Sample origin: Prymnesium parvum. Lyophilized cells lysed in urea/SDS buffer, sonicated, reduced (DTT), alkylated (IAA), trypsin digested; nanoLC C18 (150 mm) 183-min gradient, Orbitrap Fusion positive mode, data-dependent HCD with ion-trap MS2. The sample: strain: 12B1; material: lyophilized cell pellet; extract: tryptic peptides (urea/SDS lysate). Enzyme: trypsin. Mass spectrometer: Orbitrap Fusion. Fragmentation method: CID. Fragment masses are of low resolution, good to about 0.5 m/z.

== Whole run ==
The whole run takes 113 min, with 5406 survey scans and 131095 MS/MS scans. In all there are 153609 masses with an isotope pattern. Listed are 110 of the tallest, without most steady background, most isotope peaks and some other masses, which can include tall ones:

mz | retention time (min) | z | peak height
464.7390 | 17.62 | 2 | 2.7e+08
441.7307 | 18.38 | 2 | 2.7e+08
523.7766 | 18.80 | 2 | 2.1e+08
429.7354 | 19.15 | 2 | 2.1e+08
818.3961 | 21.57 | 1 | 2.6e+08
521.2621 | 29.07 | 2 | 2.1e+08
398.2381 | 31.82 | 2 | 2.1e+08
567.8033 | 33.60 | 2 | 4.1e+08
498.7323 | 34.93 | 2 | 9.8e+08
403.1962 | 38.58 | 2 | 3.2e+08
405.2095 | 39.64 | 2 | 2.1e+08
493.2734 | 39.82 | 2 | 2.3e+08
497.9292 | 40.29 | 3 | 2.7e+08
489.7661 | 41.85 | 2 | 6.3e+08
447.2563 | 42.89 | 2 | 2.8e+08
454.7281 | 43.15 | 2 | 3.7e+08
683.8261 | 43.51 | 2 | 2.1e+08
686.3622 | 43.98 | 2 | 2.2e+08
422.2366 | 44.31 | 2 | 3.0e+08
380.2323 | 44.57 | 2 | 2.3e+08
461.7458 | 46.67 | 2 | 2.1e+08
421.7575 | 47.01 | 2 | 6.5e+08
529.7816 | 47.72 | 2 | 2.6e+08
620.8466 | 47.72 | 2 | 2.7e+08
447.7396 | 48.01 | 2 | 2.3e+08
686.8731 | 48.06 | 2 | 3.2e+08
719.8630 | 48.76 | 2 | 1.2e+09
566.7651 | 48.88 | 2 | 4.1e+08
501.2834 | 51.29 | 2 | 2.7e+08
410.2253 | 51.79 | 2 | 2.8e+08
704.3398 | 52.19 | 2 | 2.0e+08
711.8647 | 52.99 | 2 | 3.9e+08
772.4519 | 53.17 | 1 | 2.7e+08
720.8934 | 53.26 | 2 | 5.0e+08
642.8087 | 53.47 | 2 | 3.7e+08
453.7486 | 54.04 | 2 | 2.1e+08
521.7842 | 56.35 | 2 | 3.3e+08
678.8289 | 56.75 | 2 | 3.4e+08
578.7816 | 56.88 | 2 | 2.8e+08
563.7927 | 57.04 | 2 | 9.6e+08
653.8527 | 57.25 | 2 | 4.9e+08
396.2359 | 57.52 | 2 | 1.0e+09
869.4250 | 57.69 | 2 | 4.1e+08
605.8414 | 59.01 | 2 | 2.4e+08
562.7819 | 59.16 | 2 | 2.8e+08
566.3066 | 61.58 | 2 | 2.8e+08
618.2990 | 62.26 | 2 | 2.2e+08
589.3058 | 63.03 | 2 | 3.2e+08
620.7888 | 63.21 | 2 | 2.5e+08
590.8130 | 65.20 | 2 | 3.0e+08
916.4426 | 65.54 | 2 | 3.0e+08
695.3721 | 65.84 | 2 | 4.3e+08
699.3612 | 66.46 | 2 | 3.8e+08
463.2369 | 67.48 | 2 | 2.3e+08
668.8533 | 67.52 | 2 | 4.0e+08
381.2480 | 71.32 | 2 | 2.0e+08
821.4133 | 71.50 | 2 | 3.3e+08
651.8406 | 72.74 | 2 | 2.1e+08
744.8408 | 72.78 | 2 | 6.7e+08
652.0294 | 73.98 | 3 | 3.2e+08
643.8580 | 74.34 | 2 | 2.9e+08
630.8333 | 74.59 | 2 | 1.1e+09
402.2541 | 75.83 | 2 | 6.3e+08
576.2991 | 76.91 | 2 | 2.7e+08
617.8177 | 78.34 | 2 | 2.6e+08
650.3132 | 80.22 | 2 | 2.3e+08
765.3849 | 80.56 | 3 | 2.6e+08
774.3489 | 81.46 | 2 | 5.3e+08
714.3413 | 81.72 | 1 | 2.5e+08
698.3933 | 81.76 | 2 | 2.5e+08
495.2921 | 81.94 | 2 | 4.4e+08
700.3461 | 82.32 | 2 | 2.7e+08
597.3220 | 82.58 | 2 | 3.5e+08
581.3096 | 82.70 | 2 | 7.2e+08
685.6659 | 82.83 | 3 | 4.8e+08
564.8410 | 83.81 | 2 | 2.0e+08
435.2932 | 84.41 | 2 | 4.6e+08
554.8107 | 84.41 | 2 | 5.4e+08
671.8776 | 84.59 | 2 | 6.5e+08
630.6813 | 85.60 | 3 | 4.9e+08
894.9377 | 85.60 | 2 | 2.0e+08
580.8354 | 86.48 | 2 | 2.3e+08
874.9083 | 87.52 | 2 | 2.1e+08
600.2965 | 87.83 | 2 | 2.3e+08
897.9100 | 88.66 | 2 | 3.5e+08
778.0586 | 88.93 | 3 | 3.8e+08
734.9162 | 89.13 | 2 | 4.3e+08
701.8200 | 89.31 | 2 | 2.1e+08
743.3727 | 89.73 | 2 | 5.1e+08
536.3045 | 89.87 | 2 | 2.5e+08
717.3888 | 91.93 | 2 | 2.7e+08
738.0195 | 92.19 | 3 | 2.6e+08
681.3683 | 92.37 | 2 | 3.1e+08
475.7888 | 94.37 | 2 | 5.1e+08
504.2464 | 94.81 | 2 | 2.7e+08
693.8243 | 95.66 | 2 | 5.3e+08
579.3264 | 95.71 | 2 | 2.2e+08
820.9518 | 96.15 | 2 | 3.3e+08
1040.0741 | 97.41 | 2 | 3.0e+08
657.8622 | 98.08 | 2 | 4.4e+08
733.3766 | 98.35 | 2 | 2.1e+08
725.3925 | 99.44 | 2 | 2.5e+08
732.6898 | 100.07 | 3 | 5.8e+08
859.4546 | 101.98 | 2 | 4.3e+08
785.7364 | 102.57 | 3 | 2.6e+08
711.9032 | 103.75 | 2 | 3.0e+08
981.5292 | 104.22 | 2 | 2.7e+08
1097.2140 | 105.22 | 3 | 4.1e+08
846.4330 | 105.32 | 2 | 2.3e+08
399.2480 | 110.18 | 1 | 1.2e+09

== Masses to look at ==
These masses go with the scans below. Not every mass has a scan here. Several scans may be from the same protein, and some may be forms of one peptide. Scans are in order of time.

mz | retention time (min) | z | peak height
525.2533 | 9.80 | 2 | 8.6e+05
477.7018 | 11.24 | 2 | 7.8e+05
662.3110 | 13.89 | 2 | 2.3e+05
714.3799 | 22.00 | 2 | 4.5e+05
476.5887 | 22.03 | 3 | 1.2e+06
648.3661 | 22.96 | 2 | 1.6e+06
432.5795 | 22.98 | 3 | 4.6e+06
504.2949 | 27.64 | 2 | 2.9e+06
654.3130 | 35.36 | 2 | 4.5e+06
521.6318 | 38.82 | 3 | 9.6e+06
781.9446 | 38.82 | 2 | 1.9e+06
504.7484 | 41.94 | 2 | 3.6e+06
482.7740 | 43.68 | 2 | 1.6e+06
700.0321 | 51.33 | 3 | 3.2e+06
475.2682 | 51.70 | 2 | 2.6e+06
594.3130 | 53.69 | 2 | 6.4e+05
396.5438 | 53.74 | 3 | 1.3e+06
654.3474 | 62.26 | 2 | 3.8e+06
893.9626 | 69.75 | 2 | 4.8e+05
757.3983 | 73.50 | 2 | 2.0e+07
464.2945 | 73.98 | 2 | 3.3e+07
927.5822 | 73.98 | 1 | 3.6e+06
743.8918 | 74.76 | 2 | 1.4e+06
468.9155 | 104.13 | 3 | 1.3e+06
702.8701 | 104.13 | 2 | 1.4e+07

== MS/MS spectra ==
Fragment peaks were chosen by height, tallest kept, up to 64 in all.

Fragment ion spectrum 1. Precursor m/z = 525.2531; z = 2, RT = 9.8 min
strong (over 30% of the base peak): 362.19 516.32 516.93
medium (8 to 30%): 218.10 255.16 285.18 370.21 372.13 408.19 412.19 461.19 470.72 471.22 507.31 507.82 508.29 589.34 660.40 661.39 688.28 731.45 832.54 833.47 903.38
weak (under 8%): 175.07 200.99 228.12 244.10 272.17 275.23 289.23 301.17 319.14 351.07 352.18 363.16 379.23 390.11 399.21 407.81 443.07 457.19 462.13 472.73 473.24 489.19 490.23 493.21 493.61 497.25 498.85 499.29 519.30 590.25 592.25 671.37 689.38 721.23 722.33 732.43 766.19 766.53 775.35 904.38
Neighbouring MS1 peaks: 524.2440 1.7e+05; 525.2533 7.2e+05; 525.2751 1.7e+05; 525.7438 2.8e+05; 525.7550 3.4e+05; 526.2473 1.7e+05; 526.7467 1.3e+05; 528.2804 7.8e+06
Best hit: GC(cam)TAAQVSQK 99%
Explained peaks: b2 = 218.10, y2 = 275.23, b3-18 = 301.17, b3 = 319.14, y3 = 362.19, y3 iso1 = 363.16, b4-18 = 372.13, b4 = 390.11, b5 or y4 = 461.19, prec-18(2+) = 516.32, y5 = 589.34, y5 iso1 = 590.25, y6 = 660.40, y6 iso1 = 661.39, b7-17 = 671.37, b7 = 688.28, b7 iso1 = 689.38, y7 = 731.45, y7 iso1 = 732.43, b8 = 775.35, y8 = 832.54, y8 iso1 = 833.47, b9 = 903.38, b9 iso1 = 904.38

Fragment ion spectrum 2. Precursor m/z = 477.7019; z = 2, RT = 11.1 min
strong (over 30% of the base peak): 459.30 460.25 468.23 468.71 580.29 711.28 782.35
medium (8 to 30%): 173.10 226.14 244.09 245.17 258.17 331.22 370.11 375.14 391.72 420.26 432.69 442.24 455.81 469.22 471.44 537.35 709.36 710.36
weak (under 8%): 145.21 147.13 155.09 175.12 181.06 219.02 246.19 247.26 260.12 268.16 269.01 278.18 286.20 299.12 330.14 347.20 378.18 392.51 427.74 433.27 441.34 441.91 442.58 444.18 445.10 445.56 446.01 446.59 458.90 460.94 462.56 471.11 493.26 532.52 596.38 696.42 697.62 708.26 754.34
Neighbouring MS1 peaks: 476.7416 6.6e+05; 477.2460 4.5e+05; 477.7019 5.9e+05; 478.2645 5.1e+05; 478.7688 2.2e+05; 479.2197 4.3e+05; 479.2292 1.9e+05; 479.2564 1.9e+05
Best hit: ATAMSDAC(cam)K 99%
Explained peaks: y1 = 147.13, b2-18 = 155.09, b2 = 173.10, b3-18 = 226.14, b3 = 244.09, b4 = 375.14, y3 = 378.18, y7(2+) = 391.72, y8(2+) = 442.24, b5-18 = 444.18, prec-18(2+) = 468.71, y4 = 493.26, y5 = 580.29, y6 = 711.28, y7 = 782.35

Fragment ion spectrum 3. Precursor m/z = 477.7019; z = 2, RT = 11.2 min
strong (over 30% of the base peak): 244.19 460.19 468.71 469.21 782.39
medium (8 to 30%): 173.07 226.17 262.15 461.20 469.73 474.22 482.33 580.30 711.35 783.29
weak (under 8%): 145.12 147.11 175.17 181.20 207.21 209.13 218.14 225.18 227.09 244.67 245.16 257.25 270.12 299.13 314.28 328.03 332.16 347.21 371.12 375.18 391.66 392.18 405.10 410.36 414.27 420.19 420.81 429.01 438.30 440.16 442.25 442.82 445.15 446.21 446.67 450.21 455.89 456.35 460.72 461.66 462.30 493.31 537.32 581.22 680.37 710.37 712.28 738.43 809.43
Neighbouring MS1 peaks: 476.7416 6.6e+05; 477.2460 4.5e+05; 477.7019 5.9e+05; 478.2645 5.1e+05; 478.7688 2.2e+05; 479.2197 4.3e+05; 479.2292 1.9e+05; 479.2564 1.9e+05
Same precursor as scan 2 and at about the same time. Recurring here: that scan's b2, b3, b4, y1, y4, y5, y6 and y7.
Best hit: ATAMSDAC(cam)K 99%
Explained peaks: a2 = 145.12, y1 = 147.11, b2 = 173.07, b3-18 = 226.17, b3 = 244.19, b4 = 375.18, b5 = 462.30, prec-18(2+) = 468.71, y4 = 493.31, y5 = 580.30, y5 iso1 = 581.22, y6 = 711.35, y6 iso1 = 712.28, y7 = 782.39, y7 iso1 = 783.29

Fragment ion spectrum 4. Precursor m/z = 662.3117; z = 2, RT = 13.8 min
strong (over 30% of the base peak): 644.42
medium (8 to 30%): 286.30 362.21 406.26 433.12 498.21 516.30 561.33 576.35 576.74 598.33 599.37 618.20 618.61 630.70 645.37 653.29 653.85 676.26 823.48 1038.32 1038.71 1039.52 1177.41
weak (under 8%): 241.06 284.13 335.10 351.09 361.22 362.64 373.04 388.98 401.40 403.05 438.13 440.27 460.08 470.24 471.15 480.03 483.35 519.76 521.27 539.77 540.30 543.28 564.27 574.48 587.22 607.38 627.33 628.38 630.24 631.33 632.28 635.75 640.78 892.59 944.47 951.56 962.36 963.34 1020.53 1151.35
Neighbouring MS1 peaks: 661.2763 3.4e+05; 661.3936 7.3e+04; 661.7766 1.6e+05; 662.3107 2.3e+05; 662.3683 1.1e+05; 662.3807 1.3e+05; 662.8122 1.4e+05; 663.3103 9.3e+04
Best hit: TAISQM(ox)DQASQK 99%
Explained peaks: b3 = 286.30, y3 = 362.21, y4 = 433.12, b5-18 = 483.35, y9(2+) = 519.76, y5-18 = 543.28, y5 = 561.33, y10(2+) = 576.35, b6-18 = 630.24, prec-18(2+) = 653.29, y6 = 676.26, y7 = 823.48, b9-18 = 944.47, y8 = 951.56, b9 = 962.36, y9-18 = 1020.53, y9 = 1038.71, y9 iso1 = 1039.52, b11 = 1177.41

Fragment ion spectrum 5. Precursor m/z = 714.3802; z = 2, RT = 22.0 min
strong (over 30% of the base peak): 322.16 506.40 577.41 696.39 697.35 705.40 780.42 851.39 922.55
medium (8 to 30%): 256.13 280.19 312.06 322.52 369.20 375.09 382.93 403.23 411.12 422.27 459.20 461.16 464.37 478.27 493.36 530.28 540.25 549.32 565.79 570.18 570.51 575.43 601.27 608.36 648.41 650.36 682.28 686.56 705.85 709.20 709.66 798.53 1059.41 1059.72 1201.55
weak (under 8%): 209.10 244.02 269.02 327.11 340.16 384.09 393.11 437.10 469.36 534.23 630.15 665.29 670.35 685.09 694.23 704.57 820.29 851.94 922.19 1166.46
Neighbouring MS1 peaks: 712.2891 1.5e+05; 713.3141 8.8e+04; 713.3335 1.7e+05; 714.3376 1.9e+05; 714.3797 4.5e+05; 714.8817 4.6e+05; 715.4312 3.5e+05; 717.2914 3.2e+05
Best hit: LIAAHAAATSTASSR 99%
Explained peaks: b2-18 = 209.10, y2-18 = 244.02, b3-18 = 280.19, b4 = 369.20, y4-17 = 403.23, a5 = 478.27, b5 = 506.40, y11(2+) = 530.28, a6 = 549.32, y12(2+) = 565.79, b6 = 577.41, y13(2+) = 601.27, y6 = 608.36, b7 = 648.41, prec-18(2+) = 705.40, y7 = 709.20, y8 = 780.42, b9 = 820.29, y9 = 851.39, y10 = 922.55, y11 = 1059.41, b13 = 1166.46, y13 = 1201.55

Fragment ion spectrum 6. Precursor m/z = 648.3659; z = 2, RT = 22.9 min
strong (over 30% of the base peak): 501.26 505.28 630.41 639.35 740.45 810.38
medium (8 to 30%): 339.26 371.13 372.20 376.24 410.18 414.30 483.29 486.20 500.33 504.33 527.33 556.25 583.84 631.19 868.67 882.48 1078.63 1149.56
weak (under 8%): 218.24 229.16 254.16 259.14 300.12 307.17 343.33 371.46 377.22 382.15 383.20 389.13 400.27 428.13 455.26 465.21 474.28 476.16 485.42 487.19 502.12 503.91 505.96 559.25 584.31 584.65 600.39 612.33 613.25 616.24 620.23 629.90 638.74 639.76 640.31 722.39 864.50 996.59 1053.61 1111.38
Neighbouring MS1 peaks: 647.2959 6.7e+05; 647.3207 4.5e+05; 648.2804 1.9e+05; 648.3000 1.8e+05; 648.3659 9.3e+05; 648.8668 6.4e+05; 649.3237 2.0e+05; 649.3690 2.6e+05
Best hit: ELGGAKPASAPVAK 99%
Explained peaks: y2 = 218.24, b3 = 300.12, b4-18 = 339.26, y8(2+) = 371.13, a5 = 400.27, b5-18 = 410.18, y4 = 414.30, b5 = 428.13, y5 = 485.42, y12(2+) = 527.33, b6 = 556.25, y13(2+) = 583.84, prec-18(2+) = 639.35, y8-18 = 722.39, y8 = 740.45, b10-18 = 864.50, y9 = 868.67, b10 = 882.48, y11 = 996.59, y12 = 1053.61, b12 = 1078.63, b13 = 1149.56

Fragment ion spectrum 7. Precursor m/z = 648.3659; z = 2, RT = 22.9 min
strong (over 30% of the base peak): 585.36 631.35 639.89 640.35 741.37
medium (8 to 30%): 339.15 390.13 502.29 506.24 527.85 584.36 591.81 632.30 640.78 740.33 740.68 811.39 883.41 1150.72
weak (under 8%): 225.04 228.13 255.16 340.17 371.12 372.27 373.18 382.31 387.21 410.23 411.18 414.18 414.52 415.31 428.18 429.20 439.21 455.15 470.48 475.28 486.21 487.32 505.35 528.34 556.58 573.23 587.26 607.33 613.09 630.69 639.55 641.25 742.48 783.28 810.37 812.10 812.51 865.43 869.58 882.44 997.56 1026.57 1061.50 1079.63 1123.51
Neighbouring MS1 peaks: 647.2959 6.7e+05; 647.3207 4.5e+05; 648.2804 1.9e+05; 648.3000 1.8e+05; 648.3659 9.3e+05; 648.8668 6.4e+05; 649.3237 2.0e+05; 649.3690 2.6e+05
Same precursor as scan 6 and at about the same time. The peaks in common include scan 6's b5, b10, y4 and y8.
Best hit: ELGGAKPASAPVAK 90%
Explained peaks: b2-18 = 225.04, b4-18 = 339.15, b5-18 = 410.23, y4 = 414.18, b5 = 428.18, a6 = 528.34, prec-17(2+) = 640.35, y8 = 740.33, b9 = 811.39, b10-17 = 865.43, b10 = 882.44, b12-17 = 1061.50

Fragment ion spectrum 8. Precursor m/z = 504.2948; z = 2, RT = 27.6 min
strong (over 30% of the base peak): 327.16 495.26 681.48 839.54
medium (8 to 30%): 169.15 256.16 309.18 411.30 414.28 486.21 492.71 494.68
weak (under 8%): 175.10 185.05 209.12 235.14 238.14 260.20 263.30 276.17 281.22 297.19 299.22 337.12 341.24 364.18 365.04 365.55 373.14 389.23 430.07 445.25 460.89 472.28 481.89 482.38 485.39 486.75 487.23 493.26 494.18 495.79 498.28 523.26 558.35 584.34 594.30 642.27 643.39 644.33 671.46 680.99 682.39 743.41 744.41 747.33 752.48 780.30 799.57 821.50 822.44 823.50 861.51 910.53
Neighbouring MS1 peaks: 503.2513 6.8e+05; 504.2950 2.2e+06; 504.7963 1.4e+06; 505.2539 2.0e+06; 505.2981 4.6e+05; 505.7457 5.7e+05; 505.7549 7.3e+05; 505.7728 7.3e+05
Best hit: PASAPVAPVAK 99%
Explained peaks: b2 = 169.15, b3-18 = 238.14, b3 = 256.16, b4-18 = 309.18, b4 = 327.16, y7(2+) = 341.24, y9-18(2+) = 411.30, y4 = 414.28, y5 = 485.39, prec-18(2+) = 495.26, b7 = 594.30, y7 = 681.48, y7 iso1 = 682.39, y8 = 752.48, y9 = 839.54, b10 = 861.51, y10 = 910.53

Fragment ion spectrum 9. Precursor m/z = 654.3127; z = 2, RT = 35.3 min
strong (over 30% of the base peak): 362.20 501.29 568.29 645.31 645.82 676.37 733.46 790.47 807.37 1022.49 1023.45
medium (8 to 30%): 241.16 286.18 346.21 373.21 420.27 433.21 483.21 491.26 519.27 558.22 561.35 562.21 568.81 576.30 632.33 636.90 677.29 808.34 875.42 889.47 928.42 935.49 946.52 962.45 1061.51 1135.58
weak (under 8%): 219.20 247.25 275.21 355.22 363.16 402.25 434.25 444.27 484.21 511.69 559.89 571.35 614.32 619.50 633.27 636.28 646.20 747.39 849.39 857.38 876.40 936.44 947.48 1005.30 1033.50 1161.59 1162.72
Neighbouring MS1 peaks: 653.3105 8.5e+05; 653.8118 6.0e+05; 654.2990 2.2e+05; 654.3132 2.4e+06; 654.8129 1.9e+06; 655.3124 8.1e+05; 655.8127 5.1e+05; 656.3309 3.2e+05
Relative to scan 4, this peptide measures about 16.00 Da lighter. Recurring here: that scan's b3, y3, y4, y5 and y6. Moved by the same mass: that scan's b9 to 946.52, b11 to 1161.59, y7 to 807.37, y8 to 935.49, y9 to 1022.49.
Best hit: TAISQMDQASQK 99%
Explained peaks: y2 = 275.21, b3 = 286.18, b4-18 = 355.22, y3 = 362.20, y3 iso1 = 363.16, b4 = 373.21, y4 = 433.21, y4 iso1 = 434.25, b5-18 = 483.21, b5 = 501.29, y9(2+) = 511.69, y5 = 561.35, y10(2+) = 568.29, b6-18 = 614.32, b6 = 632.33, b6 iso1 = 633.27, prec-18(2+) = 645.31, y6 = 676.37, y6 iso1 = 677.29, b7 = 747.39, y7 = 807.37, y7 iso1 = 808.34, b8-18 = 857.38, b8 = 875.42, b8 iso1 = 876.40, b9-18 = 928.42, y8 = 935.49, y8 iso1 = 936.44, b9 = 946.52, b9 iso1 = 947.48, y9 = 1022.49, y9 iso1 = 1023.45, b10 = 1033.50, y10 = 1135.58, b11 = 1161.59, b11 iso1 = 1162.72

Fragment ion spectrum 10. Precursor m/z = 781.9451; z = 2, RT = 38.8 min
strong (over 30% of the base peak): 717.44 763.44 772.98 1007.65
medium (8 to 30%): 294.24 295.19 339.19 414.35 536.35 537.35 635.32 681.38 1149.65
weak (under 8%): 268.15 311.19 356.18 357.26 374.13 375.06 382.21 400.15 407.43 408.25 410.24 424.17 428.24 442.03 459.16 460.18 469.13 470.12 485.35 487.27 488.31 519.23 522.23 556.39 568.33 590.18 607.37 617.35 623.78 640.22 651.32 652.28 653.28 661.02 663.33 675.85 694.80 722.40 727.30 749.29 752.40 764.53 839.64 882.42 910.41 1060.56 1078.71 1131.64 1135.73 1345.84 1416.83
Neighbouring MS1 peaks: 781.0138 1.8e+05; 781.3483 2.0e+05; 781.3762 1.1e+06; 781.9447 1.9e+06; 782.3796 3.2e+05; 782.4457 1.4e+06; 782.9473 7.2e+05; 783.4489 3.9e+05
Against scan 8, the neutral mass is about 555.30 Da heavier. Recurring here: scan 8's y4, y5, y7, y8 and y9. Moved by the same mass: scan 8's b4 to 882.42 (b10 here), b7 to 1149.65 (b13 here).
Best hit: ELGGAKPASAPVAPVAK 99%
Explained peaks: b4-18 = 339.19, a5 = 400.15, b5-18 = 410.24, y4 = 414.35, b5 = 428.24, y5 = 485.35, b6 = 556.39, y12(2+) = 568.33, b7-18 = 635.32, y15(2+) = 661.02, y7 = 681.38, y16(2+) = 717.44, y8 = 752.40, prec-18(2+) = 772.98, y9 = 839.64, b10 = 882.42, y11 = 1007.65, b12-18 = 1060.56, b12 = 1078.71, b13-18 = 1131.64, y12 = 1135.73, b13 = 1149.65, b15 = 1345.84

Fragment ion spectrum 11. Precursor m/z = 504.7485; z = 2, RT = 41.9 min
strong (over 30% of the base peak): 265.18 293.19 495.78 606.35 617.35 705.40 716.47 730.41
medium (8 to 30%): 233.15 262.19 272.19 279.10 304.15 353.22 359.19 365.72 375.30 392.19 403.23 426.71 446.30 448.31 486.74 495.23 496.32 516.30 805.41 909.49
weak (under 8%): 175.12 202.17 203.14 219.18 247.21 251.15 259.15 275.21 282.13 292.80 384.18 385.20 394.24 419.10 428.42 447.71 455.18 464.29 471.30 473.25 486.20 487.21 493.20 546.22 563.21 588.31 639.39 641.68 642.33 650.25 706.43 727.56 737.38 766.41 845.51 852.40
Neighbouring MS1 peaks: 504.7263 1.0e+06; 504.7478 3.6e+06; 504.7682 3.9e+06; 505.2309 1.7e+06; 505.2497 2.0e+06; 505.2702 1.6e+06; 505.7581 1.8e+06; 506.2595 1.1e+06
Best hit: VGFVC(cam)SSPR 99%
Explained peaks: y1 = 175.12, y2 = 272.19, b3 = 304.15, y6(2+) = 353.22, y3 = 359.19, a4 = 375.30, b4-18 = 385.20, b4 = 403.23, y7(2+) = 426.71, y4 = 446.30, prec-18(2+) = 495.78, b5 = 563.21, y5-18 = 588.31, y5 = 606.35, b6 = 650.25, y6 = 705.40, y6 iso1 = 706.43, b7 = 737.38, y7 = 852.40, y8 = 909.49

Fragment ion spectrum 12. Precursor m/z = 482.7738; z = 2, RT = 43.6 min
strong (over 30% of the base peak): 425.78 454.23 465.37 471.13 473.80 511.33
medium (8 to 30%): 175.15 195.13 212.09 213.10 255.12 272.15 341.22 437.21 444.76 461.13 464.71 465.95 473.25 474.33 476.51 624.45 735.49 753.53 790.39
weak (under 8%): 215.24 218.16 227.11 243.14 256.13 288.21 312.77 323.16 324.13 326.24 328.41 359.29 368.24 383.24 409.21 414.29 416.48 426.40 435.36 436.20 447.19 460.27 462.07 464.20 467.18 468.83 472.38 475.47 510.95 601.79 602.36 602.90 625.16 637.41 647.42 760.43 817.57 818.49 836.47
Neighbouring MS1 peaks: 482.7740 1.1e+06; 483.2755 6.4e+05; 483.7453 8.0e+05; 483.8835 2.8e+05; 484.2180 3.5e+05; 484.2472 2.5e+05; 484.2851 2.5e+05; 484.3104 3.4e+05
Best hit: NPELPPVAK 99%
Explained peaks: b2-17 = 195.13, b2 = 212.09, y2 = 218.16, y6(2+) = 312.77, b3-18 = 323.16, b3-17 = 324.13, b3 = 341.22, y4 = 414.29, y8(2+) = 425.78, b4-18 = 436.20, b4-17 = 437.21, b4 = 454.23, prec-18(2+) = 473.80, y5 = 511.33, y6 = 624.45, y7-18 = 735.49, y7 = 753.53, b8 = 818.49

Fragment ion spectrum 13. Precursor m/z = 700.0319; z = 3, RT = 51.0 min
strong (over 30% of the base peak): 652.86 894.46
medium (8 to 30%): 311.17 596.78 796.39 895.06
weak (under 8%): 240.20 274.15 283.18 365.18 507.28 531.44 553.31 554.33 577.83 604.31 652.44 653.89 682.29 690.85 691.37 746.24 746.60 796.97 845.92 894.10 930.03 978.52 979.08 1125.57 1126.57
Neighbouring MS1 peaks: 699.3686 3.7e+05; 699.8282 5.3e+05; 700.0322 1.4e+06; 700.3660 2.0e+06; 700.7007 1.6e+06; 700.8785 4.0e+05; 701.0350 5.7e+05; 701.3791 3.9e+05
Best hit: AAPAPVPTPAAPTGGVSAEHATK 90%
Explained peaks: b3 = 240.20, a4 = 283.18, b4 = 311.17, b6 = 507.28, y19(3+) = 596.78, y21(3+) = 652.86, y17(2+) = 796.39, y19(2+) = 894.46

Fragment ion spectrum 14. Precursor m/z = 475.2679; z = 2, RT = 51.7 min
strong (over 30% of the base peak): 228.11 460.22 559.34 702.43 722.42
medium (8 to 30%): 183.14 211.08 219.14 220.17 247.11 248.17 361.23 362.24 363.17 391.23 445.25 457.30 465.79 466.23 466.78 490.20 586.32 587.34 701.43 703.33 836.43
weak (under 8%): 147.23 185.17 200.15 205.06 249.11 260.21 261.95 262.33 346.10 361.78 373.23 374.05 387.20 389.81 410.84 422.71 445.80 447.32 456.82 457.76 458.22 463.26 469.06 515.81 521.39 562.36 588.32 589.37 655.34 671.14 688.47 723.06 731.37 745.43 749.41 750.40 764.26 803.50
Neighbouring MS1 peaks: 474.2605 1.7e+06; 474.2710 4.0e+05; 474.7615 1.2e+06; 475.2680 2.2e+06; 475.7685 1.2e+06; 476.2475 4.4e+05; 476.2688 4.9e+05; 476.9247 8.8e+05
Best hit: LNYVVVDK 99%
Explained peaks: y1 = 147.23, a2 = 200.15, b2-17 = 211.08, b2 = 228.11, y3 = 361.23, a3 = 363.17, b3-18 = 373.23, b3 = 391.23, y4 = 460.22, prec-18(2+) = 466.23, b4 = 490.20, y5 = 559.34, b6 = 688.47, y6 = 722.42, b7 = 803.50, y7 = 836.43

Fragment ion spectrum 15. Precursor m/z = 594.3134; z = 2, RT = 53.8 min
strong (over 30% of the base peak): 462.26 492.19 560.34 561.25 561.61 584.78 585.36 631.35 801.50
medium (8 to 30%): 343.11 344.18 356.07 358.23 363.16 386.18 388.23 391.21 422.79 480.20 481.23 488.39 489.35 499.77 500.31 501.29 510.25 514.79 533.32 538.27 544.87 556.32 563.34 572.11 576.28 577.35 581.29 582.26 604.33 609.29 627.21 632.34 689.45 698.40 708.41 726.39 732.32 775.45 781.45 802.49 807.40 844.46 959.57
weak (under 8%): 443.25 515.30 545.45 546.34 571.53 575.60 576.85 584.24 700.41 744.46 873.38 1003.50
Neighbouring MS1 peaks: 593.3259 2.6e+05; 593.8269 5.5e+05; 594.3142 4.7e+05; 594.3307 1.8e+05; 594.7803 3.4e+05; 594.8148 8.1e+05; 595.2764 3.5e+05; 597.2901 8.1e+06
Best hit: VSGAFHTPLMK 99%
Explained peaks: y3 = 391.21, b5 = 462.26, y4 = 488.39, y10(2+) = 544.87, b6-18 = 581.29, prec-18(2+) = 585.36, b7 = 700.41, y6-18 = 708.41, y6 = 726.39, y7 = 873.38

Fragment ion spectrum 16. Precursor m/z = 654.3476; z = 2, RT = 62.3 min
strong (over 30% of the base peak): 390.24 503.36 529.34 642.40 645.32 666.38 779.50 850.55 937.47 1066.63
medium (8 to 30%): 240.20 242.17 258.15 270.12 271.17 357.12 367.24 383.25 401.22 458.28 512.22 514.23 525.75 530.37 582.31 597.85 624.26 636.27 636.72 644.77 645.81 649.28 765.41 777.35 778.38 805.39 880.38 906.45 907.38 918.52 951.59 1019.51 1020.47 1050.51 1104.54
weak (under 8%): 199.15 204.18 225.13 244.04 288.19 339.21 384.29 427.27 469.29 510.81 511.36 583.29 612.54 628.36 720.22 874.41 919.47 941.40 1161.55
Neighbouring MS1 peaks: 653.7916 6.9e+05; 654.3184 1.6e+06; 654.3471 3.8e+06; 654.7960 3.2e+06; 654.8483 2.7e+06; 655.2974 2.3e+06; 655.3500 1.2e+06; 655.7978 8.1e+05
Best hit: IQDTAIYINTR 99%
Explained peaks: b2-17 = 225.13, b2 = 242.17, y2-18 = 258.15, b3-18 = 339.21, b3 = 357.12, y3 = 390.24, b4 = 458.28, y4 = 503.36, b5-18 = 511.36, b5-17 = 512.22, b5 = 529.34, b5 iso1 = 530.37, y10(2+) = 597.85, b6 = 642.40, prec-18(2+) = 645.32, y5 = 666.38, y6 = 779.50, b7 = 805.39, y7 = 850.55, b8 = 918.52, b8 iso1 = 919.47, y8 = 951.59, y9 = 1066.63

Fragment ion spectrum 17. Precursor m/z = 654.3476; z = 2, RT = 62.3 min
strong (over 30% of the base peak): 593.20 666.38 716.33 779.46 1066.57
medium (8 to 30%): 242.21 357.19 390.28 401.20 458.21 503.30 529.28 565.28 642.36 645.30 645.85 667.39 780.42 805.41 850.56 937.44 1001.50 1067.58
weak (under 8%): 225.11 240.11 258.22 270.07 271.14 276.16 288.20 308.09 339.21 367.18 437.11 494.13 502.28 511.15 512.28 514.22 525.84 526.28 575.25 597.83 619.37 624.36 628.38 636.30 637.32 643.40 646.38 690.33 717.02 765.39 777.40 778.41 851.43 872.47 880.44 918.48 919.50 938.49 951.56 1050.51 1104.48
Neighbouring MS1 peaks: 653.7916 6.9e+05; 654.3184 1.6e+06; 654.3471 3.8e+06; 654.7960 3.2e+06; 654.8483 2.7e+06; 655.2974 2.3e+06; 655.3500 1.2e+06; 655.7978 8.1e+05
Same precursor as scan 16 and at about the same time. The peaks in common include scan 16's b8, y4, y5, y6, y7, y8, y9 and y10(2+).
Best hit: IQDTAIYINTR 99%
Explained peaks: b2-17 = 225.11, b2 = 242.21, y2-18 = 258.22, y2 = 276.16, b3-18 = 339.21, b3 = 357.19, y3 or y6(2+) = 390.28, b4 = 458.21, y4 = 503.30, b5 = 529.28, y10(2+) = 597.83, b6-18 = 624.36, b6 = 642.36, b6 iso1 = 643.40, prec-18(2+) = 645.30, y5 = 666.38, y5 iso1 = 667.39, a7 = 777.40, y6 = 779.46, y6 iso1 = 780.42, b7 = 805.41, y7 = 850.56, y7 iso1 = 851.43, b8 = 918.48, b8 iso1 = 919.50, y8 = 951.56, y9 = 1066.57, y9 iso1 = 1067.58

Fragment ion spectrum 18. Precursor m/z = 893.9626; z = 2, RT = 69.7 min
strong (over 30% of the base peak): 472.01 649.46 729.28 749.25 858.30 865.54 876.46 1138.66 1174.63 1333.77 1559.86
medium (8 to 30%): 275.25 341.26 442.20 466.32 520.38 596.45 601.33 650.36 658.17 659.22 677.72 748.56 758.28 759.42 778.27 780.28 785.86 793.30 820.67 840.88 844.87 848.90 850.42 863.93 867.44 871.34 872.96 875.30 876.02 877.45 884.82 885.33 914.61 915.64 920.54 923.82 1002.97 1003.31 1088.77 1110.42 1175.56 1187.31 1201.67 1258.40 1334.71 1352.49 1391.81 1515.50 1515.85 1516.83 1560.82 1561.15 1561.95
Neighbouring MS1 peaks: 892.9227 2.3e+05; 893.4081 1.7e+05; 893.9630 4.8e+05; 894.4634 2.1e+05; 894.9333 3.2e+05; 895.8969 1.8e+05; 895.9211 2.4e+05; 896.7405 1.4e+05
Best hit: ARPAGC(cam)PLVSETLYPR 99%
Explained peaks: b6-17 = 596.45, y5 = 649.46, y5 iso1 = 650.36, y15(2+) = 858.30, y7 = 865.54, b11 = 1138.66, y10 = 1174.63, y10 iso1 = 1175.56, y11 or b13-18 = 1334.71, y12 = 1391.81, b14 = 1515.85, y14 = 1559.86, y14 iso1 = 1560.82

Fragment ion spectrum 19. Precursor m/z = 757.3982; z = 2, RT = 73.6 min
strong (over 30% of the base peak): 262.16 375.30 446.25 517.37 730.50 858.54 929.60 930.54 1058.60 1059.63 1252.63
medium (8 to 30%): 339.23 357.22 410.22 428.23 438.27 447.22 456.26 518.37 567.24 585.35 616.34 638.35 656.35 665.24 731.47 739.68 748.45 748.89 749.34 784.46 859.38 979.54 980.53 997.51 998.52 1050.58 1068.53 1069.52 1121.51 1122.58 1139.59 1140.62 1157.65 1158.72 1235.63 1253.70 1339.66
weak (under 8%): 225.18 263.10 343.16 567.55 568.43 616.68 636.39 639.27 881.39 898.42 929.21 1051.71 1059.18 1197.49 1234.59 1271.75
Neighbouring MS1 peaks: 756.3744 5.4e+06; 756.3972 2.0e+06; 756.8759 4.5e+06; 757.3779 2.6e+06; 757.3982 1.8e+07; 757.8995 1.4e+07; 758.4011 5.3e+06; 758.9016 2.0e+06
Best hit: ELNVEAQNVAALSR 99%
Explained peaks: b2-18 = 225.18, y2 = 262.16, b3-18 = 339.23, b3 = 357.22, y3 = 375.30, a4 or y4-18 = 428.23, b4-18 = 438.27, y4 = 446.25, y4 iso1 = 447.22, b4 = 456.26, y5 = 517.37, y5 iso1 = 518.37, b5-18 = 567.24, b5 = 585.35, y6 = 616.34, y12(2+) = 636.39, b6-18 = 638.35, b6 = 656.35, y7 = 730.50, y7 iso1 = 731.47, prec-18(2+) = 748.45, b7 = 784.46, y8 = 858.54, y8 iso1 = 859.38, b8-17 = 881.39, b8 = 898.42, y9 = 929.60, y9 iso1 = 930.54, b9-18 = 979.54, b9 = 997.51, b9 iso1 = 998.52, b10-18 = 1050.58, b10-18 iso1 = 1051.71, y10 = 1058.60, b10 = 1068.53, b10 iso1 = 1069.52, b11-18 = 1121.51, b11-17 = 1122.58, b11 = 1139.59, y11 = 1157.65, y11 iso1 = 1158.72, b12-18 = 1234.59, b12-17 = 1235.63, b12 = 1252.63, y12 = 1271.75, b13 = 1339.66

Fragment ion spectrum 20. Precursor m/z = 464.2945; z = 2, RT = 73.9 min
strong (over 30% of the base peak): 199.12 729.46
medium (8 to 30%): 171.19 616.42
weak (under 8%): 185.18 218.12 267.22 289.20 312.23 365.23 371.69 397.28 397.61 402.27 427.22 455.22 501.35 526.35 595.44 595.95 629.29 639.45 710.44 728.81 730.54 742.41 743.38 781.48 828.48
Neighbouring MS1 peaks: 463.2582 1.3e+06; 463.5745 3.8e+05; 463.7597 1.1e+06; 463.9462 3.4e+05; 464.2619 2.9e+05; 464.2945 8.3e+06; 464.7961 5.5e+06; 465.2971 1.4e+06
Best hit: VVLDVLAAK 99%
Explained peaks: a2 = 171.19, b2 = 199.12, y2 = 218.12, y3 = 289.20, b3 = 312.23, b4 = 427.22, b5 = 526.35, y6 = 616.42, b6 = 639.45, b7 = 710.44, y7 = 729.46, y7 iso1 = 730.54, b8 = 781.48, y8 = 828.48

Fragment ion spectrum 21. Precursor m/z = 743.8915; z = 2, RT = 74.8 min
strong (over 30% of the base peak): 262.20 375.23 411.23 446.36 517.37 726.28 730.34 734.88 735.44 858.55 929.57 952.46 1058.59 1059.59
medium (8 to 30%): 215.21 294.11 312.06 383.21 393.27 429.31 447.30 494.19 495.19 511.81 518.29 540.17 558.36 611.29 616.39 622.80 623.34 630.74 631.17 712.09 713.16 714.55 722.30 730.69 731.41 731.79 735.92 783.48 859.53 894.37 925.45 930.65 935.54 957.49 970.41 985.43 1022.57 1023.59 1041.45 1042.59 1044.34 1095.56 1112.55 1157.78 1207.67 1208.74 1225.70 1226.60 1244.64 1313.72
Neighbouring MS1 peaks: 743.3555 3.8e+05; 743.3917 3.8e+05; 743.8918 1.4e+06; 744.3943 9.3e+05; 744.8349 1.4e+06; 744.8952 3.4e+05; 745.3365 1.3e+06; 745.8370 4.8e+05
Best hit: ELSVEAQNVAALSR 99%
Explained peaks: a2 = 215.21, y2 = 262.20, y3 = 375.23, b4-18 = 411.23, b4 = 429.31, y4 = 446.36, y4 iso1 = 447.30, y5 = 517.37, y5 iso1 = 518.29, b5 = 558.36, b6-18 = 611.29, y6 = 616.39, y7 = 730.34, prec-18(2+) = 734.88, y8 = 858.55, y8 iso1 = 859.53, y9 = 929.57, y9 iso1 = 930.65, b9-18 = 952.46, b9 = 970.41, y10 = 1058.59, y10 iso1 = 1059.59, b11-17 = 1095.56, b11 = 1112.55, y11 = 1157.78, b12-18 = 1207.67, b12-17 = 1208.74, b12 = 1225.70, b12 iso1 = 1226.60, y12 = 1244.64

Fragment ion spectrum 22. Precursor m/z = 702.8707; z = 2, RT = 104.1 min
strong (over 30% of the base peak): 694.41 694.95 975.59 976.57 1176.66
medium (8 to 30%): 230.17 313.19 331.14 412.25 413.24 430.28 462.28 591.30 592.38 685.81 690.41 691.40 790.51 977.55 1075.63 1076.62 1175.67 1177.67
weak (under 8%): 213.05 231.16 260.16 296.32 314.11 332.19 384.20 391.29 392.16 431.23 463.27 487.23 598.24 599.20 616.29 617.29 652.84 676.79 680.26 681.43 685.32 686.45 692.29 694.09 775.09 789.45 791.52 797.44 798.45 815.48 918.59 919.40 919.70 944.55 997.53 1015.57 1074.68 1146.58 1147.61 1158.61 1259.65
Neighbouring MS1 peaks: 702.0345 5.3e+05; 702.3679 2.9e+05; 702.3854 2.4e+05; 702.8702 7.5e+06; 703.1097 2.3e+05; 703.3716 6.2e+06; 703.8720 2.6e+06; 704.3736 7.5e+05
Best hit: TQTVGEVVEAMIK 99%
Explained peaks: b2-17 = 213.05, b2 = 230.17, y2 = 260.16, b3-18 = 313.19, b3 = 331.14, y3 = 391.29, b4-18 = 412.25, b4 = 430.28, y4 = 462.28, b5 = 487.23, y5 = 591.30, b6-18 = 598.24, b6 = 616.29, y6 = 690.41, prec-18(2+) = 694.09, y7 = 789.45, b8-17 = 797.44, y8 = 918.59, y9 = 975.59, b10-17 = 997.53, y10 = 1074.68, y11-17 = 1158.61, y11 = 1175.67

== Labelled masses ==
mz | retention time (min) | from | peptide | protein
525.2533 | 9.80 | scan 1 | GC(cam)TAAQVSQK | Uncharacterized protein (A0AB34J1V7)
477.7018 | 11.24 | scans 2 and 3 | ATAMSDAC(cam)K | Uncharacterized protein (A0AB34J1V7)
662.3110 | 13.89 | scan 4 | TAISQM(ox)DQASQK | Uncharacterized protein (A0AB34J1V7)
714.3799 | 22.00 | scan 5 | LIAAHAAATSTASSR | Uncharacterized protein (A0AB34J0E2)
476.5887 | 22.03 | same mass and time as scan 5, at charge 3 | LIAAHAAATSTASSR | Uncharacterized protein (A0AB34J0E2)
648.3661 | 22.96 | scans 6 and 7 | ELGGAKPASAPVAK | Uncharacterized protein (A0AB34J1V7)
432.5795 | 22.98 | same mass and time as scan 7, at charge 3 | ELGGAKPASAPVAK | Uncharacterized protein (A0AB34J1V7)
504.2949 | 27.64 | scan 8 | PASAPVAPVAK | Uncharacterized protein (A0AB34J1V7)
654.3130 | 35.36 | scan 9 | TAISQMDQASQK | Uncharacterized protein (A0AB34J1V7)
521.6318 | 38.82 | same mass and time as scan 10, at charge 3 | ELGGAKPASAPVAPVAK | Uncharacterized protein (A0AB34J1V7)
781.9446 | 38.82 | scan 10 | ELGGAKPASAPVAPVAK | Uncharacterized protein (A0AB34J1V7)
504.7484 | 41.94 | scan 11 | VGFVC(cam)SSPR | Uncharacterized protein (A0AB34J1V7)
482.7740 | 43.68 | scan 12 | NPELPPVAK | Uncharacterized protein (A0AB34J1V7)
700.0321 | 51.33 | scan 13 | AAPAPVPTPAAPTGGVSAEHATK | Uncharacterized protein (A0AB34J1V7)
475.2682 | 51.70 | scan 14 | LNYVVVDK | Uncharacterized protein (A0AB34J1V7)
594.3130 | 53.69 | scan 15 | VSGAFHTPLMK | Uncharacterized protein (A0AB34J1V7)
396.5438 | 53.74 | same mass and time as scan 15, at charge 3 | VSGAFHTPLMK | Uncharacterized protein (A0AB34J1V7)
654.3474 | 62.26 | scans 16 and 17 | IQDTAIYINTR | Uncharacterized protein (A0AB34J1V7)
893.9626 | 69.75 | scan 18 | ARPAGC(cam)PLVSETLYPR | Uncharacterized protein (A0AB34J1V7)
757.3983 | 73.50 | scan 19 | ELNVEAQNVAALSR | Uncharacterized protein (A0AB34J1V7)
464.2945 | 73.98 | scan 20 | VVLDVLAAK | Uncharacterized protein (A0AB34J1V7)
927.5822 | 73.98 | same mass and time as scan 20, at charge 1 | VVLDVLAAK | Uncharacterized protein (A0AB34J1V7)
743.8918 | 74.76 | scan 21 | ELSVEAQNVAALSR | Uncharacterized protein (A0AB34J1V7)
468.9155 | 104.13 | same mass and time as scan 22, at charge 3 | TQTVGEVVEAMIK | Uncharacterized protein (A0AB34J1V7)
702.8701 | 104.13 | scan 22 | TQTVGEVVEAMIK | Uncharacterized protein (A0AB34J1V7)

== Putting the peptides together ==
- Scans 1, 2, 3, 4, 6, 7, 8, 9, 10, 11, 12, 13, 14, 15, 16, 17, 18, 19, 20, 21 and 22: 17 peptides of Uncharacterized protein (AB1Y20_006965, A0AB34J1V7). These scans cover residues 224-231, 506-516, 634-642, 711-738, 814-822, 886-896, 1036-1044, 1154-1163, 1175-1183, 1218-1244, 1328-1341, 1462-1478, 1694-1707 and 1824-1846 of its 2586 residues.